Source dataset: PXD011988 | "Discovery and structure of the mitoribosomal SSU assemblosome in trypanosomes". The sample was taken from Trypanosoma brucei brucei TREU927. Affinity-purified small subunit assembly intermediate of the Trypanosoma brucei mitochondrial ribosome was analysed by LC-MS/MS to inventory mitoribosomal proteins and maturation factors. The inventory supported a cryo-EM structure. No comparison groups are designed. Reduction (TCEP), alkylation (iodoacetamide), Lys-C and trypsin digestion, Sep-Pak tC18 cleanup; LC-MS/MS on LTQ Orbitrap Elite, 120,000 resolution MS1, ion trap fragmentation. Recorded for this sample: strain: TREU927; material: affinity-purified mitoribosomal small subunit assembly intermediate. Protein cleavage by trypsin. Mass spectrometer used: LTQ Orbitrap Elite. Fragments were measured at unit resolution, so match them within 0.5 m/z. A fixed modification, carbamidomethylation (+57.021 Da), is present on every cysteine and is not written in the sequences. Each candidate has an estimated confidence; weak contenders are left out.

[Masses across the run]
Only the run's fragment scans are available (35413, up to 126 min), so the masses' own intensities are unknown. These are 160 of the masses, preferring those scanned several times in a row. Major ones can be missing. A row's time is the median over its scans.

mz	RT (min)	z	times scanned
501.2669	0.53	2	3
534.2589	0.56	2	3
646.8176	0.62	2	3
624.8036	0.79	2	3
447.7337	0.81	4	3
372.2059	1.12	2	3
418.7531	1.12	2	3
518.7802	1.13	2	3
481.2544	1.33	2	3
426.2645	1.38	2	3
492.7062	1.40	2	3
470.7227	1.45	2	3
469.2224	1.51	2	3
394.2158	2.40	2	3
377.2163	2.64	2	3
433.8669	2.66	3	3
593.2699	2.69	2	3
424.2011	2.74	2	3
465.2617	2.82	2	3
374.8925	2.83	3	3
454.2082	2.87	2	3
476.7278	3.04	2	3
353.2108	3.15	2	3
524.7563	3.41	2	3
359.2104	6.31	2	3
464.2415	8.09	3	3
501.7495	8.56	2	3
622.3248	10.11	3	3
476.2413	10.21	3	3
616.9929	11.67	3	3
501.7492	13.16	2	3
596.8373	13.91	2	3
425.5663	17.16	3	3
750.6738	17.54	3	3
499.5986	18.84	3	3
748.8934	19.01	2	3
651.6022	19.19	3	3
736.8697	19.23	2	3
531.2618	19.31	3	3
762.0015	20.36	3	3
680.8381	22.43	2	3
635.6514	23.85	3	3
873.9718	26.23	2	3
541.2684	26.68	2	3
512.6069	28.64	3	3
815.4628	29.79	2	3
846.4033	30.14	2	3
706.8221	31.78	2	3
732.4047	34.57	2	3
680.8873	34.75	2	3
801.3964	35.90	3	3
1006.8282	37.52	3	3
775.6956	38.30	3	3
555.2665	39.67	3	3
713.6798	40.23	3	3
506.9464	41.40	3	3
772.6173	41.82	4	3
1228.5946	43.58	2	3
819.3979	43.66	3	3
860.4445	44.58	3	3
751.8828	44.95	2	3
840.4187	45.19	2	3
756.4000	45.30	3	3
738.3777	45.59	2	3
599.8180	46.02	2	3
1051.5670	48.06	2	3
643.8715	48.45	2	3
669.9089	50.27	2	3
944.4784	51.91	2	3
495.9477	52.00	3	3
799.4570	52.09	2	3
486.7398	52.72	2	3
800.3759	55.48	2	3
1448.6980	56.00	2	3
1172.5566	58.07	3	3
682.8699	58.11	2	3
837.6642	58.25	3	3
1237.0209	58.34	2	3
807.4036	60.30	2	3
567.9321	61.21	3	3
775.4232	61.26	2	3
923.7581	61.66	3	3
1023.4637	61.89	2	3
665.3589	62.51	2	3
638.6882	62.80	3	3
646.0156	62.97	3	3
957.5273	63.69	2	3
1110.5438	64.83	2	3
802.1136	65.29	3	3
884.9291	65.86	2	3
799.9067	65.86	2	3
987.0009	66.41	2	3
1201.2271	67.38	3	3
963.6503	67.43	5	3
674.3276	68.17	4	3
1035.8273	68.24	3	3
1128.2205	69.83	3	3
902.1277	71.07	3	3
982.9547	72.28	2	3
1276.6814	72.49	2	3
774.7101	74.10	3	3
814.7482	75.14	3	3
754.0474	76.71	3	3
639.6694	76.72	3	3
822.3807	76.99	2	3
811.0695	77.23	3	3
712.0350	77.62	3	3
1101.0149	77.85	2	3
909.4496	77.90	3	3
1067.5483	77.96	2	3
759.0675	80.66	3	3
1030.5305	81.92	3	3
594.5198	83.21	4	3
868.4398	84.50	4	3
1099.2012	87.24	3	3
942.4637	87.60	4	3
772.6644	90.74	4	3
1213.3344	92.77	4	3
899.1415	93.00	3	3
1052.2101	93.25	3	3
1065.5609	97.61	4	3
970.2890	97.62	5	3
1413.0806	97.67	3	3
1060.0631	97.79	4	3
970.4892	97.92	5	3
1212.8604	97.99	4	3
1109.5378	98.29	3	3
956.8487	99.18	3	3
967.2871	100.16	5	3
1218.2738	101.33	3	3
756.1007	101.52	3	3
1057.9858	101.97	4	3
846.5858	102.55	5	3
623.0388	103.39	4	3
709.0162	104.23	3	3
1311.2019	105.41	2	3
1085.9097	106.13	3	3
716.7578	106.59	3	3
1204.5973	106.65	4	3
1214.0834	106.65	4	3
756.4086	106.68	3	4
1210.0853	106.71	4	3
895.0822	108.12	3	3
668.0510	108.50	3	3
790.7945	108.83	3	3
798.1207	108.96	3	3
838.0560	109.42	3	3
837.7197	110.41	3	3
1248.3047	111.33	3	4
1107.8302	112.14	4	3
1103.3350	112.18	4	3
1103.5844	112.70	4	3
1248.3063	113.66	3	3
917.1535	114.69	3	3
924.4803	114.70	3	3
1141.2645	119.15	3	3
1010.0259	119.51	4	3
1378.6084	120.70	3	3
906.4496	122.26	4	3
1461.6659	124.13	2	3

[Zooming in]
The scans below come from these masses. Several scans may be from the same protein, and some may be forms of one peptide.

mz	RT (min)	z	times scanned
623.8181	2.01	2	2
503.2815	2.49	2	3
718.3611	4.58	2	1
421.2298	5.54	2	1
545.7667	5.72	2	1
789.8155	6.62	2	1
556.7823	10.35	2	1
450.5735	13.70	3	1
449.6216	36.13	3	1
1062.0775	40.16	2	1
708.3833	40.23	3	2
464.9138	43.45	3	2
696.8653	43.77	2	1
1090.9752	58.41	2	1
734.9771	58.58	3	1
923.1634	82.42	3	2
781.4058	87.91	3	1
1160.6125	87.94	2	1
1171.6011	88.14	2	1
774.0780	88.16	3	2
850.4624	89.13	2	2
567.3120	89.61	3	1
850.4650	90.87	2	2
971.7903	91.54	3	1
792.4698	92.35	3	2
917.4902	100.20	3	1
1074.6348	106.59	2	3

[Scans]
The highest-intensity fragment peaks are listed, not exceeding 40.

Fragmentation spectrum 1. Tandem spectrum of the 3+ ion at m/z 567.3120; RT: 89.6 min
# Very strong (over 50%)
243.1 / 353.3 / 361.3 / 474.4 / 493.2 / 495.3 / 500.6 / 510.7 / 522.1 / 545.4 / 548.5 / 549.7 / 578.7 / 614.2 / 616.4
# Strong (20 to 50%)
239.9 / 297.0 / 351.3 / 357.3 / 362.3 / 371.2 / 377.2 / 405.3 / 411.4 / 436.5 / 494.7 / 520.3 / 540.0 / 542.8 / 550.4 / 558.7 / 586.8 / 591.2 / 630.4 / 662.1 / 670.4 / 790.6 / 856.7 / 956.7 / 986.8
Peptide call: AEQLFPADLVAALWR
Estimated confidence: 0.90
What each peak is:
* 474.4 = y3
* 545.4 = y4
* 578.7 = b11++
* 361.3 = y2
* 493.2 = b9++
* 614.2 = b12++
* 616.4 = y5
* 542.8 = b10++
* 670.4 = b13++

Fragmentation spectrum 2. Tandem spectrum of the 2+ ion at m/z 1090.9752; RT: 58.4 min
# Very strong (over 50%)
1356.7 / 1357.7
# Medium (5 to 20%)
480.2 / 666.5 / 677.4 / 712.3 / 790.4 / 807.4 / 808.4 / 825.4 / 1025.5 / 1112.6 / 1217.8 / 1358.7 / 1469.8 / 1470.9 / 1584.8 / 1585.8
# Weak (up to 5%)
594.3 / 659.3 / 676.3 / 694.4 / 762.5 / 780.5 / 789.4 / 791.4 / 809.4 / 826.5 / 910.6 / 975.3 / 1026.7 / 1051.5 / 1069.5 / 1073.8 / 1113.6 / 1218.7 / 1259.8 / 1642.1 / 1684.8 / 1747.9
Peptide call: TMNSYDLPFSDEDSVSFAR
Estimated confidence: 0.99
What each peak is:
* 1356.7 = y12
* 1357.7 = y12 iso1
* 808.4 = b7-NH3
* 807.4 = b7-H2O
* 1469.8 = y13
* 1470.9 = y13 iso1
* 480.2 = y4
* 1584.8 = y14
* 825.4 = b7
* 1112.6 = y10
* 1585.8 = y14 iso1
* 712.3 = b6
* 666.5 = y6
* 1025.5 = y9
* 975.3 = y17++
* 910.6 = y8
* 1113.6 = y10 iso1
* 809.4 = b7-NH3 iso1
* 1069.5 = b9
* 1051.5 = b9-H2O
* 1747.9 = y15
* 694.4 = b6-H2O
* 1259.8 = y11
* 1684.8 = b15-NH3
* 826.5 = b7 iso1

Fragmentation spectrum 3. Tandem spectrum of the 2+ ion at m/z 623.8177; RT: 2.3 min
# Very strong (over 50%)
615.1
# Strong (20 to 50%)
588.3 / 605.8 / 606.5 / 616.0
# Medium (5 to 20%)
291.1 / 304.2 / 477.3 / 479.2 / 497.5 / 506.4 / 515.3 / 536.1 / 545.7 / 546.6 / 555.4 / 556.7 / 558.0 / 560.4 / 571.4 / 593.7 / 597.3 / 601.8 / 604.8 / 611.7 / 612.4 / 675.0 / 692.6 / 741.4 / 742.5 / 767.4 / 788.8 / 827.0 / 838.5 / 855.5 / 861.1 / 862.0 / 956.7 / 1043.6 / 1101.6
Peptide call: RQAQAWNTSGK
Estimated confidence: 0.99
What each peak is:
* 615.1 = prec-H2O++
* 741.4 = b6
* 555.4 = b5
* 506.4 = y5
* 838.5 = b7-NH3
* 291.1 = y3
* 1043.6 = b9
* 855.5 = b7
* 742.5 = b6 iso1
* 956.7 = b8

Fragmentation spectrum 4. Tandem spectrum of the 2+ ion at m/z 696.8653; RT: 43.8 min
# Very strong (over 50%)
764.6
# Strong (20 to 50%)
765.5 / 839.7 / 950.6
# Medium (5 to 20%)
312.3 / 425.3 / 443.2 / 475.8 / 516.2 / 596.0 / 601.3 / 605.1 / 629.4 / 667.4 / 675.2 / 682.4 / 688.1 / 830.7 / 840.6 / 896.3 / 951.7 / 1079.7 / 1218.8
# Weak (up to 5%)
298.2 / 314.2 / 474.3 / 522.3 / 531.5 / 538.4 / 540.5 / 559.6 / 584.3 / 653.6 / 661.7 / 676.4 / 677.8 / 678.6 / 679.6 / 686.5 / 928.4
Peptide call: ALEEWPELLHR
Estimated confidence: 0.99
What each peak is:
* 764.6 = y6
* 765.5 = y6 iso1
* 950.6 = y7
* 629.4 = b5
* 605.1 = y9++
* 443.2 = b4
* 951.7 = y7 iso1
* 596.0 = y9-H2O++
* 425.3 = y3
* 688.1 = prec-H2O++
* 312.3 = y2
* 1218.8 = b10
* 1079.7 = y8
* 667.4 = y5
* 661.7 = y10++
* 538.4 = y4
* 540.5 = y8++
* 314.2 = b3

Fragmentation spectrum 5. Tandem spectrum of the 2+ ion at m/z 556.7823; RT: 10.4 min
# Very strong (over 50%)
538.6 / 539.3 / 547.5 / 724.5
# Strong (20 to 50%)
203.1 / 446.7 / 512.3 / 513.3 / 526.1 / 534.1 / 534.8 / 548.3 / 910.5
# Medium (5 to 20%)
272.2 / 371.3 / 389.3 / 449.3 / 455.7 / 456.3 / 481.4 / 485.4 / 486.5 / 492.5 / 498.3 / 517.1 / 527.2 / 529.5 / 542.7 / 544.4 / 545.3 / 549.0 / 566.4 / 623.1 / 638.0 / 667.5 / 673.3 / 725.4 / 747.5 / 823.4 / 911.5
Peptide call: TTSVGTSFGQK
Estimated confidence: 0.99
What each peak is:
* 724.5 = y7
* 910.5 = y9
* 203.1 = b2
* 371.3 = b4-H2O
* 272.2 = b3-H2O
* 725.4 = y7 iso1
* 667.5 = y6
* 911.5 = y9 iso1
* 566.4 = y5
* 389.3 = b4
* 823.4 = y8

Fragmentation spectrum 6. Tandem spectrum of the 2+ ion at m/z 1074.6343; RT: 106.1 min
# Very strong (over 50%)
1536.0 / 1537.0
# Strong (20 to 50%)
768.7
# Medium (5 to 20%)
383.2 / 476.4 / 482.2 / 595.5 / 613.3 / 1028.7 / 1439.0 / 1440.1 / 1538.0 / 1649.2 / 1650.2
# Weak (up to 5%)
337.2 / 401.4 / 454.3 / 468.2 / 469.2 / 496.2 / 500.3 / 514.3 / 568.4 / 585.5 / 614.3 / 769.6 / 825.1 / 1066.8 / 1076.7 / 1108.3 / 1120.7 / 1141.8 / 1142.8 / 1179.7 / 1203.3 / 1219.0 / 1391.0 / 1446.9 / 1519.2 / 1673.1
Peptide call: EVGDVLPPSLLVQVLLSIEK
Estimated confidence: 0.90
What each peak is:
* 1536.0 = y14
* 1537.0 = y14 iso1
* 768.7 = y14++
* 613.3 = b6
* 482.2 = b5-H2O
* 383.2 = b4-H2O
* 1649.2 = y15
* 476.4 = y4
* 1439.0 = y13
* 1650.2 = y15 iso1
* 595.5 = b6-H2O
* 1440.1 = y13 iso1
* 1028.7 = y9
* 1141.8 = y10
* 585.5 = a6
* 614.3 = b6 iso1
* 500.3 = b5
* 1142.8 = y10 iso1
* 1446.9 = b14
* 825.1 = y15++
* 1120.7 = b11
* 1673.1 = b16
* 401.4 = b4

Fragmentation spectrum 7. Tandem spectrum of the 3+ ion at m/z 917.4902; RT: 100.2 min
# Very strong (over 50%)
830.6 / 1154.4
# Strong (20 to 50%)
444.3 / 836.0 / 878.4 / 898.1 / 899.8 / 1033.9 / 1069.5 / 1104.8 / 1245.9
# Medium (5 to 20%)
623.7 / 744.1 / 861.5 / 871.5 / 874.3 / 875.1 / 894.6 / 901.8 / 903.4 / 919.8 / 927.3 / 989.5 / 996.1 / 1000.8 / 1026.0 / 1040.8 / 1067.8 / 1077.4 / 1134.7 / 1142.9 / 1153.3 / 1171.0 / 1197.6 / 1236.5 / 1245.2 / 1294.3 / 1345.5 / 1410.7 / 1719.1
Peptide call: (pyro)-QAEVAIMHLNESGELISAIFAVPSLK
Estimated confidence: 0.70
What each peak is:
* 830.6 = y16++
* 1154.4 = b22++
* 1104.8 = b21++
* 444.3 = y4
* 1245.9 = b24++
* 894.6 = b17-H2O++
* 1171.0 = y22++
* 903.4 = b17++

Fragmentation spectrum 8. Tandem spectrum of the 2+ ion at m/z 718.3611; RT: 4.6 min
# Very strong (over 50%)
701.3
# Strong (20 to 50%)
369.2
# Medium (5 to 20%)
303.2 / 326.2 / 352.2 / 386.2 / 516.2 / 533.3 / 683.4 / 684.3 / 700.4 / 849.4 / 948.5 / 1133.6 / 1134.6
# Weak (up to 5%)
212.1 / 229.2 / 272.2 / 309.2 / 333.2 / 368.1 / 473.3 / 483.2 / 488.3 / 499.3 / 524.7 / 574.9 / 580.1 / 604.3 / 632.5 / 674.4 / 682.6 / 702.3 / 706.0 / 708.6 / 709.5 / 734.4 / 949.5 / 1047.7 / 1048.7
Peptide call: ATDTVVDSTKDQR
Estimated confidence: 0.85
What each peak is:
* 1133.6 = b11
* 303.2 = y2
* 948.5 = y8
* 684.3 = b7-H2O
* 849.4 = y7
* 1134.6 = b11 iso1
* 488.3 = b5
* 734.4 = y6
* 574.9 = y10++
* 949.5 = y8 iso1
* 632.5 = y11++
* 1047.7 = y9

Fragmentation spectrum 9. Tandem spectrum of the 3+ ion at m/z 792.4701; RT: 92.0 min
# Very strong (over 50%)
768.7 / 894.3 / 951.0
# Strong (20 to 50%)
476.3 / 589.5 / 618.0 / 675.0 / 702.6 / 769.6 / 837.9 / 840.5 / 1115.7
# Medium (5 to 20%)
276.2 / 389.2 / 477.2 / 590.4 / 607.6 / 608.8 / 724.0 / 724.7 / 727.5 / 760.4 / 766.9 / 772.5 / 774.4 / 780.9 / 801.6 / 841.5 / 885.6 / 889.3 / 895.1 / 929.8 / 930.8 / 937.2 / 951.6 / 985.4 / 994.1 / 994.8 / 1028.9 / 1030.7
Relative to scan 6, this peptide measures about 227.13 Da heavier. Shared peaks include scan 6's y4, y9 and y14++. Moved by the same mass: that scan's b5 to 727.5 (b7 here), b6 to 840.5 (b8 here).
Peptide call: AREVGDVLPPSLLVQVLLSIEK
Estimated confidence: 0.99
What each peak is:
* 768.7 = y14++
* 951.0 = b18++
* 894.3 = b17++
* 840.5 = b8
* 476.3 = y4
* 589.5 = y5
* 702.6 = y6
* 618.0 = b12++
* 837.9 = b16++
* 994.1 = b19++
* 1028.9 = y9
* 801.6 = y7
* 841.5 = b8 iso1
* 929.8 = y8
* 951.6 = y18-H2O++
* 727.5 = b7
* 724.0 = b14++
* 477.2 = y4 iso1
* 930.8 = y8 iso1
* 590.4 = y5 iso1
* 389.2 = y3
* 276.2 = y2
* 985.4 = b19-H2O++

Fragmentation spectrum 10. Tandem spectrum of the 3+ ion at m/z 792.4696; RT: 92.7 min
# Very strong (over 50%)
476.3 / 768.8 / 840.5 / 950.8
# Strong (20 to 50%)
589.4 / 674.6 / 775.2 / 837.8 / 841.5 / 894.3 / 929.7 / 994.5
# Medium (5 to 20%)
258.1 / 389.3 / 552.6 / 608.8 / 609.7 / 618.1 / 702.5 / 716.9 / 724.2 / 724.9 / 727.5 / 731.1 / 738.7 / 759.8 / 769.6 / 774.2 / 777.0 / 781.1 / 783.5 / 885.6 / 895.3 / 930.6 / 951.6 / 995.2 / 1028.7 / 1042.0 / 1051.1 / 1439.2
Same precursor as scan 9. Shared peaks include scan 9's b19++, y3, y4, y5, y6, y8, y9 and y14++.
Peptide call: AREVGDVLPPSLLVQVLLSIEK
Estimated confidence: 0.99
What each peak is:
* 768.8 = y14++
* 950.8 = b18++
* 840.5 = b8
* 476.3 = y4
* 837.8 = b16++
* 894.3 = b17++
* 589.4 = y5
* 841.5 = b8 iso1
* 674.6 = b13++
* 994.5 = b19++
* 929.7 = y8
* 608.8 = b12-H2O++
* 724.2 = b14++
* 618.1 = b12++
* 702.5 = y6
* 1028.7 = y9
* 727.5 = b7
* 258.1 = y2-H2O
* 1051.1 = b20++
* 930.6 = y8 iso1
* 389.3 = y3

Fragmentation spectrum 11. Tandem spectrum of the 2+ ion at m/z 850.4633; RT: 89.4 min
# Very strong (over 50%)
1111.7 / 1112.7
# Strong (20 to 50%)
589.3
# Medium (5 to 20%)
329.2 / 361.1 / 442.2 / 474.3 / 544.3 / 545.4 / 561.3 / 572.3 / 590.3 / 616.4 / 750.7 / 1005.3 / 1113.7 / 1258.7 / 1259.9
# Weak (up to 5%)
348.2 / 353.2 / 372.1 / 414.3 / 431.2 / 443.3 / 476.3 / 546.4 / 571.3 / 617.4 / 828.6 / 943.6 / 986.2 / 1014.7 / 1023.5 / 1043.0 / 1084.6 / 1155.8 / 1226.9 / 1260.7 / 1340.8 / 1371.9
The same neutral mass as scan 1, at another charge and at about the same time. Shared peaks include scan 1's y2, y3, y4 and y5.
Peptide call: AEQLFPADLVAALWR
Estimated confidence: 0.99
What each peak is:
* 1111.7 = y10
* 1112.7 = y10 iso1
* 589.3 = b5
* 1258.7 = y11
* 442.2 = b4
* 1259.9 = y11 iso1
* 329.2 = b3
* 590.3 = b5 iso1
* 474.3 = y3
* 561.3 = a5
* 616.4 = y5
* 545.4 = y4
* 572.3 = b5-NH3
* 361.1 = y2
* 750.7 = y13++
* 571.3 = b5-H2O
* 443.3 = b4 iso1
* 1084.6 = b10
* 943.6 = y8
* 828.6 = y7
* 1155.8 = b11
* 1014.7 = y9
* 617.4 = y5 iso1
* 1371.9 = y12
* 414.3 = a4
* 546.4 = y4 iso1

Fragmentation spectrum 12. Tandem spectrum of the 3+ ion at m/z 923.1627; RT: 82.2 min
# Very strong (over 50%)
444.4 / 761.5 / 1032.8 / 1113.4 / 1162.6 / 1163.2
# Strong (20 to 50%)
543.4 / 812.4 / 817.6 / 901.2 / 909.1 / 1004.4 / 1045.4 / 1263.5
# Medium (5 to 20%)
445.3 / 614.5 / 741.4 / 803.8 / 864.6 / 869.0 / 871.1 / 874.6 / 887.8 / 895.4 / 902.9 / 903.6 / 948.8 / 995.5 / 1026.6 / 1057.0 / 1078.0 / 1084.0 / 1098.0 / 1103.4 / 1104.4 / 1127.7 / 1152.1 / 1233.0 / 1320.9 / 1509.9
Peptide call: QAEVAIMHLNESGELISAIFAVPSLK
Estimated confidence: 0.90
What each peak is:
* 444.4 = y4
* 1162.6 = b22++
* 761.5 = y7
* 1113.4 = b21++
* 1032.8 = y10
* 1004.4 = b19++
* 812.4 = b15++
* 543.4 = y5
* 445.3 = y4 iso1
* 874.6 = y8
* 887.8 = y17++
* 1078.0 = b20++
* 614.5 = y6
* 1509.9 = b14
* 1127.7 = y11-H2O

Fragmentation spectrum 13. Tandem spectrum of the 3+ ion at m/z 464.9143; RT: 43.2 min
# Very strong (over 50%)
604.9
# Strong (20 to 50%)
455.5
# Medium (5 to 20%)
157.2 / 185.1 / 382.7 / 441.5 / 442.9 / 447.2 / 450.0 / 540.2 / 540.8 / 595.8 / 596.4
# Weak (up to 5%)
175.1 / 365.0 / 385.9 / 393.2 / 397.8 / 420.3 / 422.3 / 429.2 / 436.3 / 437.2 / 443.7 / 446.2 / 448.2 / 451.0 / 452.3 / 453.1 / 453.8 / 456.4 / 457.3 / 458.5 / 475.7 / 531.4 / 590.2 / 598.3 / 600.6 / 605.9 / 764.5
Same neutral mass as scan 4, in a different charge state. Recurring here: scan 4's y6, y8++ and y9++.
Peptide call: ALEEWPELLHR
Estimated confidence: 0.99
What each peak is:
* 604.9 = y9++
* 157.2 = a2 or y1-H2O
* 540.2 = y8++
* 185.1 = b2
* 595.8 = y9-H2O++
* 382.7 = y6++
* 175.1 = y1
* 764.5 = y6

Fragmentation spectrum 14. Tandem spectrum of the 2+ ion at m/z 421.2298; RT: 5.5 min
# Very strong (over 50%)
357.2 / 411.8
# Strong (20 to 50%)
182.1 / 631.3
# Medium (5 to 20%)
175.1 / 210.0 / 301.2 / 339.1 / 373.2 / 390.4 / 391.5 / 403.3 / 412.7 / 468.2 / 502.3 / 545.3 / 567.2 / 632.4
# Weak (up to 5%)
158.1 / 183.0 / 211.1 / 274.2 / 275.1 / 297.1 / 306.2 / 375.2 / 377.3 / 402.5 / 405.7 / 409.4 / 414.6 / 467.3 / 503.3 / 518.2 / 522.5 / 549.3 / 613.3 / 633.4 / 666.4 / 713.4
Peptide call: GAPAGIAER
Estimated confidence: 0.30
What each peak is:
* 357.2 = y7++ or y3-H2O
* 411.8 = prec-H2O++
* 175.1 = y1
* 545.3 = y5
* 297.1 = b4
* 375.2 = y3
* 713.4 = y7
* 158.1 = y1-NH3
* 467.3 = b6

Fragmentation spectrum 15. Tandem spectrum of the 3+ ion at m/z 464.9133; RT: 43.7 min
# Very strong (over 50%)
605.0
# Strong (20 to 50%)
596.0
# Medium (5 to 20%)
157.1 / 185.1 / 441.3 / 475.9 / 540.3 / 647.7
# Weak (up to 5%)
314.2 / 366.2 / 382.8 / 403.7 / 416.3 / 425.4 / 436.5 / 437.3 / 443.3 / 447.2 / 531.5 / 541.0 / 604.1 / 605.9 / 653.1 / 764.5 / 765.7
Same neutral mass as scan 4, in a different charge state and at about the same time. Shared peaks include that scan's b3, b4, y6, y8++ and y9++.
Peptide call: ALEEWPELLHR
Estimated confidence: 0.99
What each peak is:
* 605.0 = y9++
* 596.0 = y9-H2O++
* 185.1 = b2
* 540.3 = y8++
* 441.3 = y10+++
* 531.5 = y8-H2O++
* 382.8 = y6++
* 443.3 = b4
* 314.2 = b3
* 764.5 = y6

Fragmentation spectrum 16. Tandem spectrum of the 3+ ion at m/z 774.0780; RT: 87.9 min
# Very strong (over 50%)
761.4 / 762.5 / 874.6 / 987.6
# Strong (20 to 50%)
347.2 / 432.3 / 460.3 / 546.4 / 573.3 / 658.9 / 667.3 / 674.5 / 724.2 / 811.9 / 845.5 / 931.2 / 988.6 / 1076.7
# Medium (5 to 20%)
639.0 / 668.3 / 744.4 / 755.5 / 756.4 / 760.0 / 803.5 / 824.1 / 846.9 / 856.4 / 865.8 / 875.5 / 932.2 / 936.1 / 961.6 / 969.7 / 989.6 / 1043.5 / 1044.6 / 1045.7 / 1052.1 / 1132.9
Peptide call: AFQILTEALGSLDSISQNSGLR
Estimated confidence: 0.99
What each peak is:
* 761.4 = y7
* 762.5 = y7 iso1
* 874.6 = y8 or b8
* 987.6 = b9 or y19++
* 667.3 = y13++
* 931.2 = y18++
* 674.5 = y6 or b6
* 724.2 = y14++ or b14++
* 546.4 = y5
* 1076.7 = y10
* 573.3 = b5
* 347.2 = b3
* 460.3 = b4
* 432.3 = y4
* 1044.6 = b10
* 1052.1 = y20++
* 936.1 = b18-H2O++
* 639.0 = y12++
* 969.7 = b9-H2O
* 803.5 = b7
* 961.6 = y9
* 824.1 = y16++ or b16++
* 1045.7 = b10 iso1

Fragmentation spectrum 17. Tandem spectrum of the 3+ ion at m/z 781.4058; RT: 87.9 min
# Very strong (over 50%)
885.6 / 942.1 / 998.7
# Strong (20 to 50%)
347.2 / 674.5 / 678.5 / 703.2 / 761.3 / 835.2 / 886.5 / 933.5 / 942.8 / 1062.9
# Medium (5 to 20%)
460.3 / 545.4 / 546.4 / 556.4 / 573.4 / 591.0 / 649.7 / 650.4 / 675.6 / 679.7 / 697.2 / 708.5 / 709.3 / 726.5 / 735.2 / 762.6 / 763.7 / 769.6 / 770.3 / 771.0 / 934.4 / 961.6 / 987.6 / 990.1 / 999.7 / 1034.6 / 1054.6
Against scan 16, this peptide measures about 21.98 Da heavier. Shared peaks include scan 16's b3, b4, b5 and y9. Shifted by that mass, divided by the ion's charge: that scan's y12++ to 649.7, y13++ to 678.5, y18++ to 942.1, y20++ to 1062.9.
Peptide call: AFQILTEALGSLDSISQNSGLR + a sodium ion in place of a proton (+21.982 Da) (site open)
Estimated confidence: 0.90
What each peak is:
* 998.7 = y19++
* 885.6 = y17++
* 942.1 = y18++
* 835.2 = b16++ or y16++
* 1062.9 = y20++
* 678.5 = y13++
* 674.5 = y6 or b6
* 347.2 = b3
* 770.3 = y15++
* 573.4 = b5
* 735.2 = y14++ or b14++
* 460.3 = b4
* 545.4 = a5
* 556.4 = b5-NH3
* 649.7 = y12++
* 987.6 = b9
* 961.6 = y9

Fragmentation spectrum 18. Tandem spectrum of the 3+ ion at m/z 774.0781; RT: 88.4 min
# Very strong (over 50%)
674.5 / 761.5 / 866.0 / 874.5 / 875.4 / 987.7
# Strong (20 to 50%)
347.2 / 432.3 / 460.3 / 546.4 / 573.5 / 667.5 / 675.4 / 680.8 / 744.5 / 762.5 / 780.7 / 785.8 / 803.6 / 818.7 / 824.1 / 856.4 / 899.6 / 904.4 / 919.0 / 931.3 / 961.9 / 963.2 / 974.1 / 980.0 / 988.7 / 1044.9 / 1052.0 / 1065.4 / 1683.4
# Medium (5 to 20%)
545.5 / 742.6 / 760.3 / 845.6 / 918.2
Same precursor as scan 16. Shared peaks include scan 16's b5, b7, y4, y5, y7, y13++, y18++ and y20++.
Peptide call: AFQILTEALGSLDSISQNSGLR
Estimated confidence: 0.99
What each peak is:
* 761.5 = y7
* 987.7 = b9 or y19++
* 674.5 = y6 or b6
* 573.5 = b5
* 824.1 = y16++ or b16++
* 931.3 = y18++
* 744.5 = y7-NH3
* 667.5 = y13++
* 1052.0 = y20++
* 432.3 = y4
* 762.5 = y7 iso1
* 546.4 = y5
* 680.8 = b13++
* 780.7 = b15++
* 803.6 = b7
* 460.3 = b4
* 347.2 = b3
* 545.5 = a5

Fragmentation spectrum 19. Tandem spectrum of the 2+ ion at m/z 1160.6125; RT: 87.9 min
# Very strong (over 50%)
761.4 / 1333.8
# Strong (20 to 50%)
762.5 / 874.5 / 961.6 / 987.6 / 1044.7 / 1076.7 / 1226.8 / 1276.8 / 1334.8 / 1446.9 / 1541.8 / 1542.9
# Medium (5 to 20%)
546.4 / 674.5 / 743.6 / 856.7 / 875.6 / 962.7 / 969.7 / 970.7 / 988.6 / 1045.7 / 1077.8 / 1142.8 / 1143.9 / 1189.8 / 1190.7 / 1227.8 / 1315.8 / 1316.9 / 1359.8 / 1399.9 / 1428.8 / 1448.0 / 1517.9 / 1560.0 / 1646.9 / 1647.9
The same neutral mass as scan 16, at another charge and at about the same time. The peaks in common include that scan's b10, y5, y7, y9 and y10.
Peptide call: AFQILTEALGSLDSISQNSGLR
Estimated confidence: 0.99
What each peak is:
* 761.4 = y7
* 1333.8 = y13
* 1076.7 = y10
* 1334.8 = y13 iso1
* 1276.8 = y12
* 1226.8 = b12-H2O
* 987.6 = b9 or y19++
* 874.5 = y8 or b8
* 961.6 = y9
* 762.5 = y7 iso1
* 1044.7 = b10
* 1446.9 = y14 or b14
* 1077.8 = y10 iso1
* 969.7 = b9-H2O
* 1189.8 = y11
* 674.5 = y6 or b6
* 1359.8 = b13
* 962.7 = y9 iso1
* 546.4 = y5
* 1315.8 = y13-H2O
* 1560.0 = b15
* 1190.7 = y11 iso1
* 1517.9 = y15
* 1045.7 = b10 iso1

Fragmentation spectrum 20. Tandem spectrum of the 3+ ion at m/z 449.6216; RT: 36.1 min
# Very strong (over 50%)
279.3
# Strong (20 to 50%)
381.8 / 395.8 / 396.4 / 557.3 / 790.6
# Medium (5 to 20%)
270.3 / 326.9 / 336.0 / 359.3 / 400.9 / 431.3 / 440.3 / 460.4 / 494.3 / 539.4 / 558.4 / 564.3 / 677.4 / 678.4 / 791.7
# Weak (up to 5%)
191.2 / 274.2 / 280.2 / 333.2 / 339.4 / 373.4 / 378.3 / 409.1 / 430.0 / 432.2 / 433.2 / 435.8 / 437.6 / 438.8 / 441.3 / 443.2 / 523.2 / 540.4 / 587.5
Peptide call: LVHTILLPSVVR
Estimated confidence: 0.99
What each peak is:
* 279.3 = y5++
* 395.8 = b7++
* 557.3 = y5
* 790.6 = b7
* 539.4 = y5-H2O
* 564.3 = b5
* 791.7 = b7 iso1
* 558.4 = y5 iso1
* 677.4 = b6
* 440.3 = y8-NH3++ or y8-H2O++
* 336.0 = y6++
* 460.4 = y4
* 678.4 = b6 iso1
* 274.2 = y2
* 433.2 = b4-H2O
* 373.4 = y3
* 339.4 = b6++

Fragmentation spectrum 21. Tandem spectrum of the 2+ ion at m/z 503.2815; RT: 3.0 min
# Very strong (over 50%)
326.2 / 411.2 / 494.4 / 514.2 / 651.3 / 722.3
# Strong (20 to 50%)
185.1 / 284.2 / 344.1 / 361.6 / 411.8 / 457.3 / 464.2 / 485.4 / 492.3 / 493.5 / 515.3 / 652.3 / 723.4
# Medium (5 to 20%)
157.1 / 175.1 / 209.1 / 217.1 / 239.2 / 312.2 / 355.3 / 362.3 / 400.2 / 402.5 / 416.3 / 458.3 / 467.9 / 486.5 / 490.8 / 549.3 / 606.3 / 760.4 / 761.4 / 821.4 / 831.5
Peptide call: ALVAHGGPQR
Estimated confidence: 0.99
What each peak is:
* 514.2 = y5
* 651.3 = y6
* 494.4 = prec-H2O++
* 326.2 = y6++
* 411.2 = y8++
* 722.3 = y7
* 492.3 = b5
* 361.6 = y7++
* 185.1 = b2
* 284.2 = b3
* 515.3 = y5 iso1
* 652.3 = y6 iso1
* 457.3 = y4
* 723.4 = y7 iso1
* 157.1 = a2 or y1-H2O
* 467.9 = y9++
* 549.3 = b6
* 831.5 = b9
* 821.4 = y8
* 175.1 = y1
* 355.3 = b4
* 400.2 = y3
* 458.3 = y4 iso1
* 606.3 = b7
* 416.3 = b9++

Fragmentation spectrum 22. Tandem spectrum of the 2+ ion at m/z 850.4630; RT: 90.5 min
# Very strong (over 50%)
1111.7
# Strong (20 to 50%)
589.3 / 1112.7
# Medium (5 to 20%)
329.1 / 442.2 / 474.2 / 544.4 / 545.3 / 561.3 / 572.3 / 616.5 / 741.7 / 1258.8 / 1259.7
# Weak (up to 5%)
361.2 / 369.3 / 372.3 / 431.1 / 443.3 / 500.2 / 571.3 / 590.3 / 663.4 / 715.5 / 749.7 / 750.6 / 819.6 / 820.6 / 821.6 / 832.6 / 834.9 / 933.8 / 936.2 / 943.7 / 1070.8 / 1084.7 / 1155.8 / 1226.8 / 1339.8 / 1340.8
The same precursor as scan 11. Recurring here: that scan's y2, y3, y4, y5, y8, y10, y11 and y13++.
Peptide call: AEQLFPADLVAALWR
Estimated confidence: 0.99
What each peak is:
* 1111.7 = y10
* 1112.7 = y10 iso1
* 589.3 = b5
* 1258.8 = y11
* 442.2 = b4
* 329.1 = b3
* 572.3 = b5-NH3
* 545.3 = y4
* 1259.7 = y11 iso1
* 616.5 = y5
* 474.2 = y3
* 561.3 = a5
* 361.2 = y2
* 750.6 = y13++
* 590.3 = b5 iso1
* 1339.8 = b13
* 571.3 = b5-H2O
* 1084.7 = b10
* 1155.8 = b11
* 1340.8 = b13 iso1
* 1226.8 = b12
* 943.7 = y8
* 715.5 = y6

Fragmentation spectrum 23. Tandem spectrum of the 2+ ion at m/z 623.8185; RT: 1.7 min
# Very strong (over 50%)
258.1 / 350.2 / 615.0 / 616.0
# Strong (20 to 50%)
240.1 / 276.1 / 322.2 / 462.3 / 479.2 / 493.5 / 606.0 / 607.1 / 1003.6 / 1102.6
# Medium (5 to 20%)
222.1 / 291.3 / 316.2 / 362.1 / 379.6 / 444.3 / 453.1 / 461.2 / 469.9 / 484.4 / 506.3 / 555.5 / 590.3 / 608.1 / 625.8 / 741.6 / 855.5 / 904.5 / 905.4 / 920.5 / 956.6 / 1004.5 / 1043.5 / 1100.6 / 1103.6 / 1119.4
Same precursor as scan 3. The peaks in common include that scan's b5, b6, b7, b8, b9, y3 and y5.
Peptide call: RQAQAWNTSGK
Estimated confidence: 0.99
What each peak is:
* 615.0 = prec-H2O++
* 479.2 = b8++
* 484.4 = b4
* 555.5 = b5
* 506.3 = y5
* 956.6 = b8
* 741.6 = b6
* 855.5 = b7
* 1100.6 = b10
* 291.3 = y3
* 1043.5 = b9

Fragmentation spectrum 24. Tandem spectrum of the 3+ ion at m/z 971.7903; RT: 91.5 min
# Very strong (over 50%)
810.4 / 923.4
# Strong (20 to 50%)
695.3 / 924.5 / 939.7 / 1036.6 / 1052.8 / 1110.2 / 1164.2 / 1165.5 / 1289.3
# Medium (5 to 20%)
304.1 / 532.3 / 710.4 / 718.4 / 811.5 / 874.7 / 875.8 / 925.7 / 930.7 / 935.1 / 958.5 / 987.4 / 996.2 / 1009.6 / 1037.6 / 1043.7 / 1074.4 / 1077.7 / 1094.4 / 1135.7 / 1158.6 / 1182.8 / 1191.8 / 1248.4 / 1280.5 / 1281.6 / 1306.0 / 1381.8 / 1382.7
Peptide call: YRGPMLNELDDDLTDEILDYLDER
Estimated confidence: 0.99
What each peak is:
* 923.4 = y7
* 810.4 = y6
* 939.7 = b16++
* 1036.6 = y8
* 924.5 = y7 iso1
* 695.3 = y5
* 1110.2 = b19++
* 1165.5 = y9
* 1052.8 = b18++
* 1248.4 = b21++
* 1280.5 = y10
* 930.7 = b16-H2O++
* 1306.0 = b22++
* 811.5 = y6 iso1
* 1381.8 = y11
* 996.2 = b17++
* 1037.6 = y8 iso1
* 1043.7 = b18-H2O++
* 874.7 = b15++
* 987.4 = b17-NH3++ or b17-H2O++
* 1074.4 = b9
* 532.3 = y4
* 1281.6 = y10 iso1
* 710.4 = b12++
* 1191.8 = b20++
* 1382.7 = y11 iso1
* 304.1 = y2
* 718.4 = b6

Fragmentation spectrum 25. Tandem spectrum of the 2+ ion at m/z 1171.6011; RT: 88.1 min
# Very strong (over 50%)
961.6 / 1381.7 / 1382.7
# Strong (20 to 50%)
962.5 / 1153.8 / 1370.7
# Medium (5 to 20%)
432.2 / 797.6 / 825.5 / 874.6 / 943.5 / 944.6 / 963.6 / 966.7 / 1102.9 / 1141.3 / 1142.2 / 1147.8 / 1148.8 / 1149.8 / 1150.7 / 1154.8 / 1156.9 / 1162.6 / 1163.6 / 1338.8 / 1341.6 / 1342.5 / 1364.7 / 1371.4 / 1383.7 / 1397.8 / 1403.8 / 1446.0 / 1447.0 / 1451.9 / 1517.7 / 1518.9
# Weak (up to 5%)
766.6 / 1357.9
Peptide call: AFQILTEALGSLDSISQNSGLR and a sodium ion in place of a proton (+21.982 Da), position not fixed by the fragments
Estimated confidence: 0.40
What each peak is:
* 961.6 = y9
* 1381.7 = b13
* 1382.7 = b13 iso1
* 962.5 = y9 iso1
* 1153.8 = b11
* 825.5 = b7
* 943.5 = y9-H2O
* 1517.7 = y15
* 1154.8 = b11 iso1
* 1447.0 = y14
* 1518.9 = y15 iso1
* 797.6 = a7
* 1451.9 = b14-NH3
* 874.6 = y8
* 1162.6 = prec-H2O++
* 1364.7 = b13-NH3

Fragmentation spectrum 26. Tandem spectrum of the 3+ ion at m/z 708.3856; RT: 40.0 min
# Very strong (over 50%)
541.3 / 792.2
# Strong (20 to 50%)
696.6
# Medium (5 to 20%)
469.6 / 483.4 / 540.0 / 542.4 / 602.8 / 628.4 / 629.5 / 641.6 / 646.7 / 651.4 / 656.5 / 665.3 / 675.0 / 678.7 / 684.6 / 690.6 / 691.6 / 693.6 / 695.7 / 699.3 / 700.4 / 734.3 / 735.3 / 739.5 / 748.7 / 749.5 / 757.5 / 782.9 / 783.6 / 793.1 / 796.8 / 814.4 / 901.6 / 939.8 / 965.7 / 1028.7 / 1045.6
Peptide call: LRADSLPVILGSSGESPPTAR
Estimated confidence: 0.90
What each peak is:
* 792.2 = b16++
* 541.3 = y5
* 628.4 = y6
* 748.7 = b15++
* 939.8 = b19++
* 814.4 = y8
* 646.7 = b13-H2O++
* 901.6 = y9
* 629.5 = y6 iso1
* 739.5 = y7-H2O or b15-H2O++
* 1045.6 = y11
* 542.4 = y5 iso1
* 965.7 = b9
* 757.5 = y7
* 540.0 = b10++
* 675.0 = b14-H2O++
* 483.4 = b9++
* 656.5 = b6
* 734.3 = y15++

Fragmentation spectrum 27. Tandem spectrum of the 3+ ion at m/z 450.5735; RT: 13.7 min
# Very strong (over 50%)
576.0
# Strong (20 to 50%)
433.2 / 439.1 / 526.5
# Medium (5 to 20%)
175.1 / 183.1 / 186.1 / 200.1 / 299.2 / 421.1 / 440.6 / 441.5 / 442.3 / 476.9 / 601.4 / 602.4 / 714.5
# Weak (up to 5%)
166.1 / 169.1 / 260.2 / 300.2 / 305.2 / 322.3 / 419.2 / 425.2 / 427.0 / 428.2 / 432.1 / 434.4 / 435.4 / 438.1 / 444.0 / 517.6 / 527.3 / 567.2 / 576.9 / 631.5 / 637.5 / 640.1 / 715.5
Peptide call: AQVVDHFQLHR
Estimated confidence: 0.99
What each peak is:
* 576.0 = y9++
* 526.5 = y8++
* 299.2 = b3
* 200.1 = b2
* 175.1 = y1
* 183.1 = b2-NH3
* 476.9 = y7++
* 419.2 = y6++
* 425.2 = y3

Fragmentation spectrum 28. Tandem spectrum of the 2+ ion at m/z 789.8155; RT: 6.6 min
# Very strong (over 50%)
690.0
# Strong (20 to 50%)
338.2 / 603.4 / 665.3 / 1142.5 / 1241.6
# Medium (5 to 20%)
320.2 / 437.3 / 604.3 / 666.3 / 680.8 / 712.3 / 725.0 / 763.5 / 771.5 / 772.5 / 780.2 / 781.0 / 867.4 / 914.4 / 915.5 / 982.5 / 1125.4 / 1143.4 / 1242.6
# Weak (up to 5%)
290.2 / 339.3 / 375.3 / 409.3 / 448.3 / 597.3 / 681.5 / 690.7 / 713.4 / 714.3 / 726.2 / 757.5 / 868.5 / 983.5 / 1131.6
Peptide call: SLHVCDSN(deam)GCGTDR
Estimated confidence: 0.99
What each peak is:
* 690.0 = y12++
* 1142.5 = y10
* 665.3 = y6
* 1241.6 = y11
* 338.2 = b3
* 1143.4 = y10 iso1
* 867.4 = y8
* 914.4 = b8
* 320.2 = b3-H2O
* 982.5 = y9
* 1242.6 = y11 iso1
* 437.3 = b4
* 781.0 = prec-H2O++
* 771.5 = a7
* 780.2 = y7
* 712.3 = b6
* 1125.4 = y10-NH3
* 915.5 = b8 iso1
* 666.3 = y6 iso1
* 680.8 = y12-H2O++
* 983.5 = y9 iso1
* 597.3 = b5
* 868.5 = y8 iso1
* 409.3 = a4
* 1131.6 = b10
* 290.2 = y2
* 713.4 = b6 iso1
* 448.3 = y4

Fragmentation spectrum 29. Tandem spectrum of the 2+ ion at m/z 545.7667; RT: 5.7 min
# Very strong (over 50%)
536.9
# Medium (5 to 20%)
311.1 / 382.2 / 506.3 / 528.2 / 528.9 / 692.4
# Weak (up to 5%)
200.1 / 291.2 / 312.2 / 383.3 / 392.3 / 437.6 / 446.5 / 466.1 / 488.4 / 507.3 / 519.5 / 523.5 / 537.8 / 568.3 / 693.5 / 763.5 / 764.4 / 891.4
Peptide call: QAQAWNTSGK
Estimated confidence: 0.99
What each peak is:
* 536.9 = prec-H2O++
* 506.3 = y5
* 692.4 = y6
* 311.1 = b3-NH3
* 382.2 = b4-NH3 or y7++
* 763.5 = y7
* 568.3 = b5-NH3
* 693.5 = y6 iso1
* 891.4 = y8
* 392.3 = y4
* 764.4 = y7 iso1
* 507.3 = y5 iso1
* 291.2 = y3
* 200.1 = b2

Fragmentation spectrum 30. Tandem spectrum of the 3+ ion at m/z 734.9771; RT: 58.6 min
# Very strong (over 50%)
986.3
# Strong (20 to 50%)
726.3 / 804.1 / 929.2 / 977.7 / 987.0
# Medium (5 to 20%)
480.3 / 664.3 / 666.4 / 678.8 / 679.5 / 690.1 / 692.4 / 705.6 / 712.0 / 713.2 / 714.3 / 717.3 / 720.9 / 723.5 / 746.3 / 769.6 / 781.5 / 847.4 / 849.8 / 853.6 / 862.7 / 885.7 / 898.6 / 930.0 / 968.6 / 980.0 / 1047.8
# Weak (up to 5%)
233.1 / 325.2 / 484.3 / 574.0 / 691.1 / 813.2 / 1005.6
Peptide call: none found

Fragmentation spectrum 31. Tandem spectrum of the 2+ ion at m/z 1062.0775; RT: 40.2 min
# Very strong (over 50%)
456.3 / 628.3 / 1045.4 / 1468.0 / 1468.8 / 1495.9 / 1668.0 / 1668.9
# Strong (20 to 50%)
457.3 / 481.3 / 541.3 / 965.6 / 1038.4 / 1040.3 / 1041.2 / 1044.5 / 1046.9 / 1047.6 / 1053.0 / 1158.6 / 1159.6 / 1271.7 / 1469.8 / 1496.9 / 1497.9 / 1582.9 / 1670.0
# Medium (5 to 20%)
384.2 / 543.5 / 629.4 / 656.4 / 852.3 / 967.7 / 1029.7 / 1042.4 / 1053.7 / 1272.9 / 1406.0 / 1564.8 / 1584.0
Same neutral mass as scan 26, in a different charge state and at about the same time. Shared peaks include that scan's b6, b9, y5, y6 and y11.
Peptide call: LRADSLPVILGSSGESPPTAR
Estimated confidence: 0.90
What each peak is:
* 456.3 = b4
* 1668.0 = y17
* 1668.9 = y17 iso1
* 1468.8 = y15 iso1
* 1045.4 = y11
* 628.3 = y6
* 1468.0 = y15
* 1495.9 = b15
* 1496.9 = b15 iso1
* 1582.9 = b16
* 965.6 = b9
* 1271.7 = y13
* 541.3 = y5
* 1158.6 = y12
* 1053.0 = prec-H2O++
* 457.3 = b4 iso1
* 629.4 = y6 iso1
* 1564.8 = b16-H2O
* 1584.0 = b16 iso1
* 656.4 = b6
* 852.3 = b8
* 543.5 = b5

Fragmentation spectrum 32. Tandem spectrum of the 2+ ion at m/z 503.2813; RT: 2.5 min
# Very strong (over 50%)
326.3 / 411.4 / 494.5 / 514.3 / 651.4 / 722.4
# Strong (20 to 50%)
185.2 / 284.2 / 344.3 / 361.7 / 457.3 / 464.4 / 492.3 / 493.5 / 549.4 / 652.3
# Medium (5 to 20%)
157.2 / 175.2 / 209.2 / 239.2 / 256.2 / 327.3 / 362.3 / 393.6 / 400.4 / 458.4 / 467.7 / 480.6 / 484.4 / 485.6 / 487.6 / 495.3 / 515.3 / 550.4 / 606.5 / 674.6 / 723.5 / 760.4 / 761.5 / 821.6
Same precursor as scan 21. The peaks in common include that scan's y5, y6, y6++, y7, y7++, y8, y8++ and y9++.
Peptide call: ALVAHGGPQR
Estimated confidence: 0.99
What each peak is:
* 411.4 = y8++
* 514.3 = y5
* 651.4 = y6
* 326.3 = y6++
* 494.5 = prec-H2O++
* 722.4 = y7
* 492.3 = b5
* 361.7 = y7++
* 284.2 = b3
* 457.3 = y4
* 185.2 = b2
* 652.3 = y6 iso1
* 549.4 = b6
* 723.5 = y7 iso1
* 515.3 = y5 iso1
* 157.2 = a2 or y1-H2O
* 821.6 = y8
* 400.4 = y3
* 175.2 = y1
* 467.7 = y9++
* 550.4 = b6 iso1
* 458.4 = y4 iso1
* 606.5 = b7
* 256.2 = a3

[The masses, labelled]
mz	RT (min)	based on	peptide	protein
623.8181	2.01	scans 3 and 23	RQAQAWNTSGK	Uncharacterized protein (Q38F80)
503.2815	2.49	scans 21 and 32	ALVAHGGPQR	Uncharacterized protein (Q38F80)
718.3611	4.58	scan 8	ATDTVVDSTKDQR	Uncharacterized protein (Q38F80)
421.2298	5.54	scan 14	GAPAGIAER (only a guess)	Uncharacterized protein (Q38F80), if the peptide is right
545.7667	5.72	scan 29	QAQAWNTSGK	Uncharacterized protein (Q38F80)
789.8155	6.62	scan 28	SLHVCDSN(deam)GCGTDR	Uncharacterized protein (Q38F80)
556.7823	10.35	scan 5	TTSVGTSFGQK	Tb07.28B13.600
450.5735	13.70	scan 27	AQVVDHFQLHR	Uncharacterized protein (Q38F80)
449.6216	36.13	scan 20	LVHTILLPSVVR	Uncharacterized protein (Q38F80)
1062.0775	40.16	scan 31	LRADSLPVILGSSGESPPTAR	Uncharacterized protein (Q38F80)
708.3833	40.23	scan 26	LRADSLPVILGSSGESPPTAR	Uncharacterized protein (Q38F80)
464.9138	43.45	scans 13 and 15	ALEEWPELLHR	Uncharacterized protein (Q38F80)
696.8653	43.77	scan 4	ALEEWPELLHR	Uncharacterized protein (Q38F80)
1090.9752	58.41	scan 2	TMNSYDLPFSDEDSVSFAR	Uncharacterized protein (Q38F80)
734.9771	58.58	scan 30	unlabelled	-
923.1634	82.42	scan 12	QAEVAIMHLNESGELISAIFAVPSLK	Uncharacterized protein (Q38F80)
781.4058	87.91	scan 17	AFQILTEALGSLDSISQNSGLR, carrying a sodium ion in place of a proton (+21.982 Da) at an undetermined site	Uncharacterized protein (Q38F80)
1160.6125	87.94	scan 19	AFQILTEALGSLDSISQNSGLR	Uncharacterized protein (Q38F80)
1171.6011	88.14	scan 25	AFQILTEALGSLDSISQNSGLR + a sodium ion in place of a proton (+21.982 Da) (site open) (only a guess)	Uncharacterized protein (Q38F80), if the peptide is right
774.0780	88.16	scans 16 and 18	AFQILTEALGSLDSISQNSGLR	Uncharacterized protein (Q38F80)
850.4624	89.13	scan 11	AEQLFPADLVAALWR	Uncharacterized protein (Q38F80)
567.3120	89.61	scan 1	AEQLFPADLVAALWR	Uncharacterized protein (Q38F80)
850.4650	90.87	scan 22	AEQLFPADLVAALWR	Uncharacterized protein (Q38F80)
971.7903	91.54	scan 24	YRGPMLNELDDDLTDEILDYLDER	Tb07.28B13.600
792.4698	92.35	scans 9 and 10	AREVGDVLPPSLLVQVLLSIEK	Uncharacterized protein (Q38F80)
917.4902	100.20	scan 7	(pyro)-QAEVAIMHLNESGELISAIFAVPSLK (uncertain)	Uncharacterized protein (Q38F80), if the peptide is right
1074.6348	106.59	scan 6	EVGDVLPPSLLVQVLLSIEK	Uncharacterized protein (Q38F80)

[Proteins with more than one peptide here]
- Scans 1, 2, 3, 4, 6, 8, 9, 10, 11, 12, 13, 15, 16, 17, 18, 19, 20, 21, 22, 23, 26, 27, 28, 29, 31 and 32: 15 peptides of Uncharacterized protein (Tb09.160.3220, Q38F80). These scans cover residues 49-61, 81-91, 152-191, 199-230, 235-271, 336-357, 380-389, 404-422 and 427-449 of its 1345 residues. Scans 7, 14 and 25 may belong here too.
- Scans 5 and 24: 2 peptides of p22 protein, putative (Tb07.28B13.600, Q57WG2). These scans cover residues 180-190 and 203-226 of its 260 residues.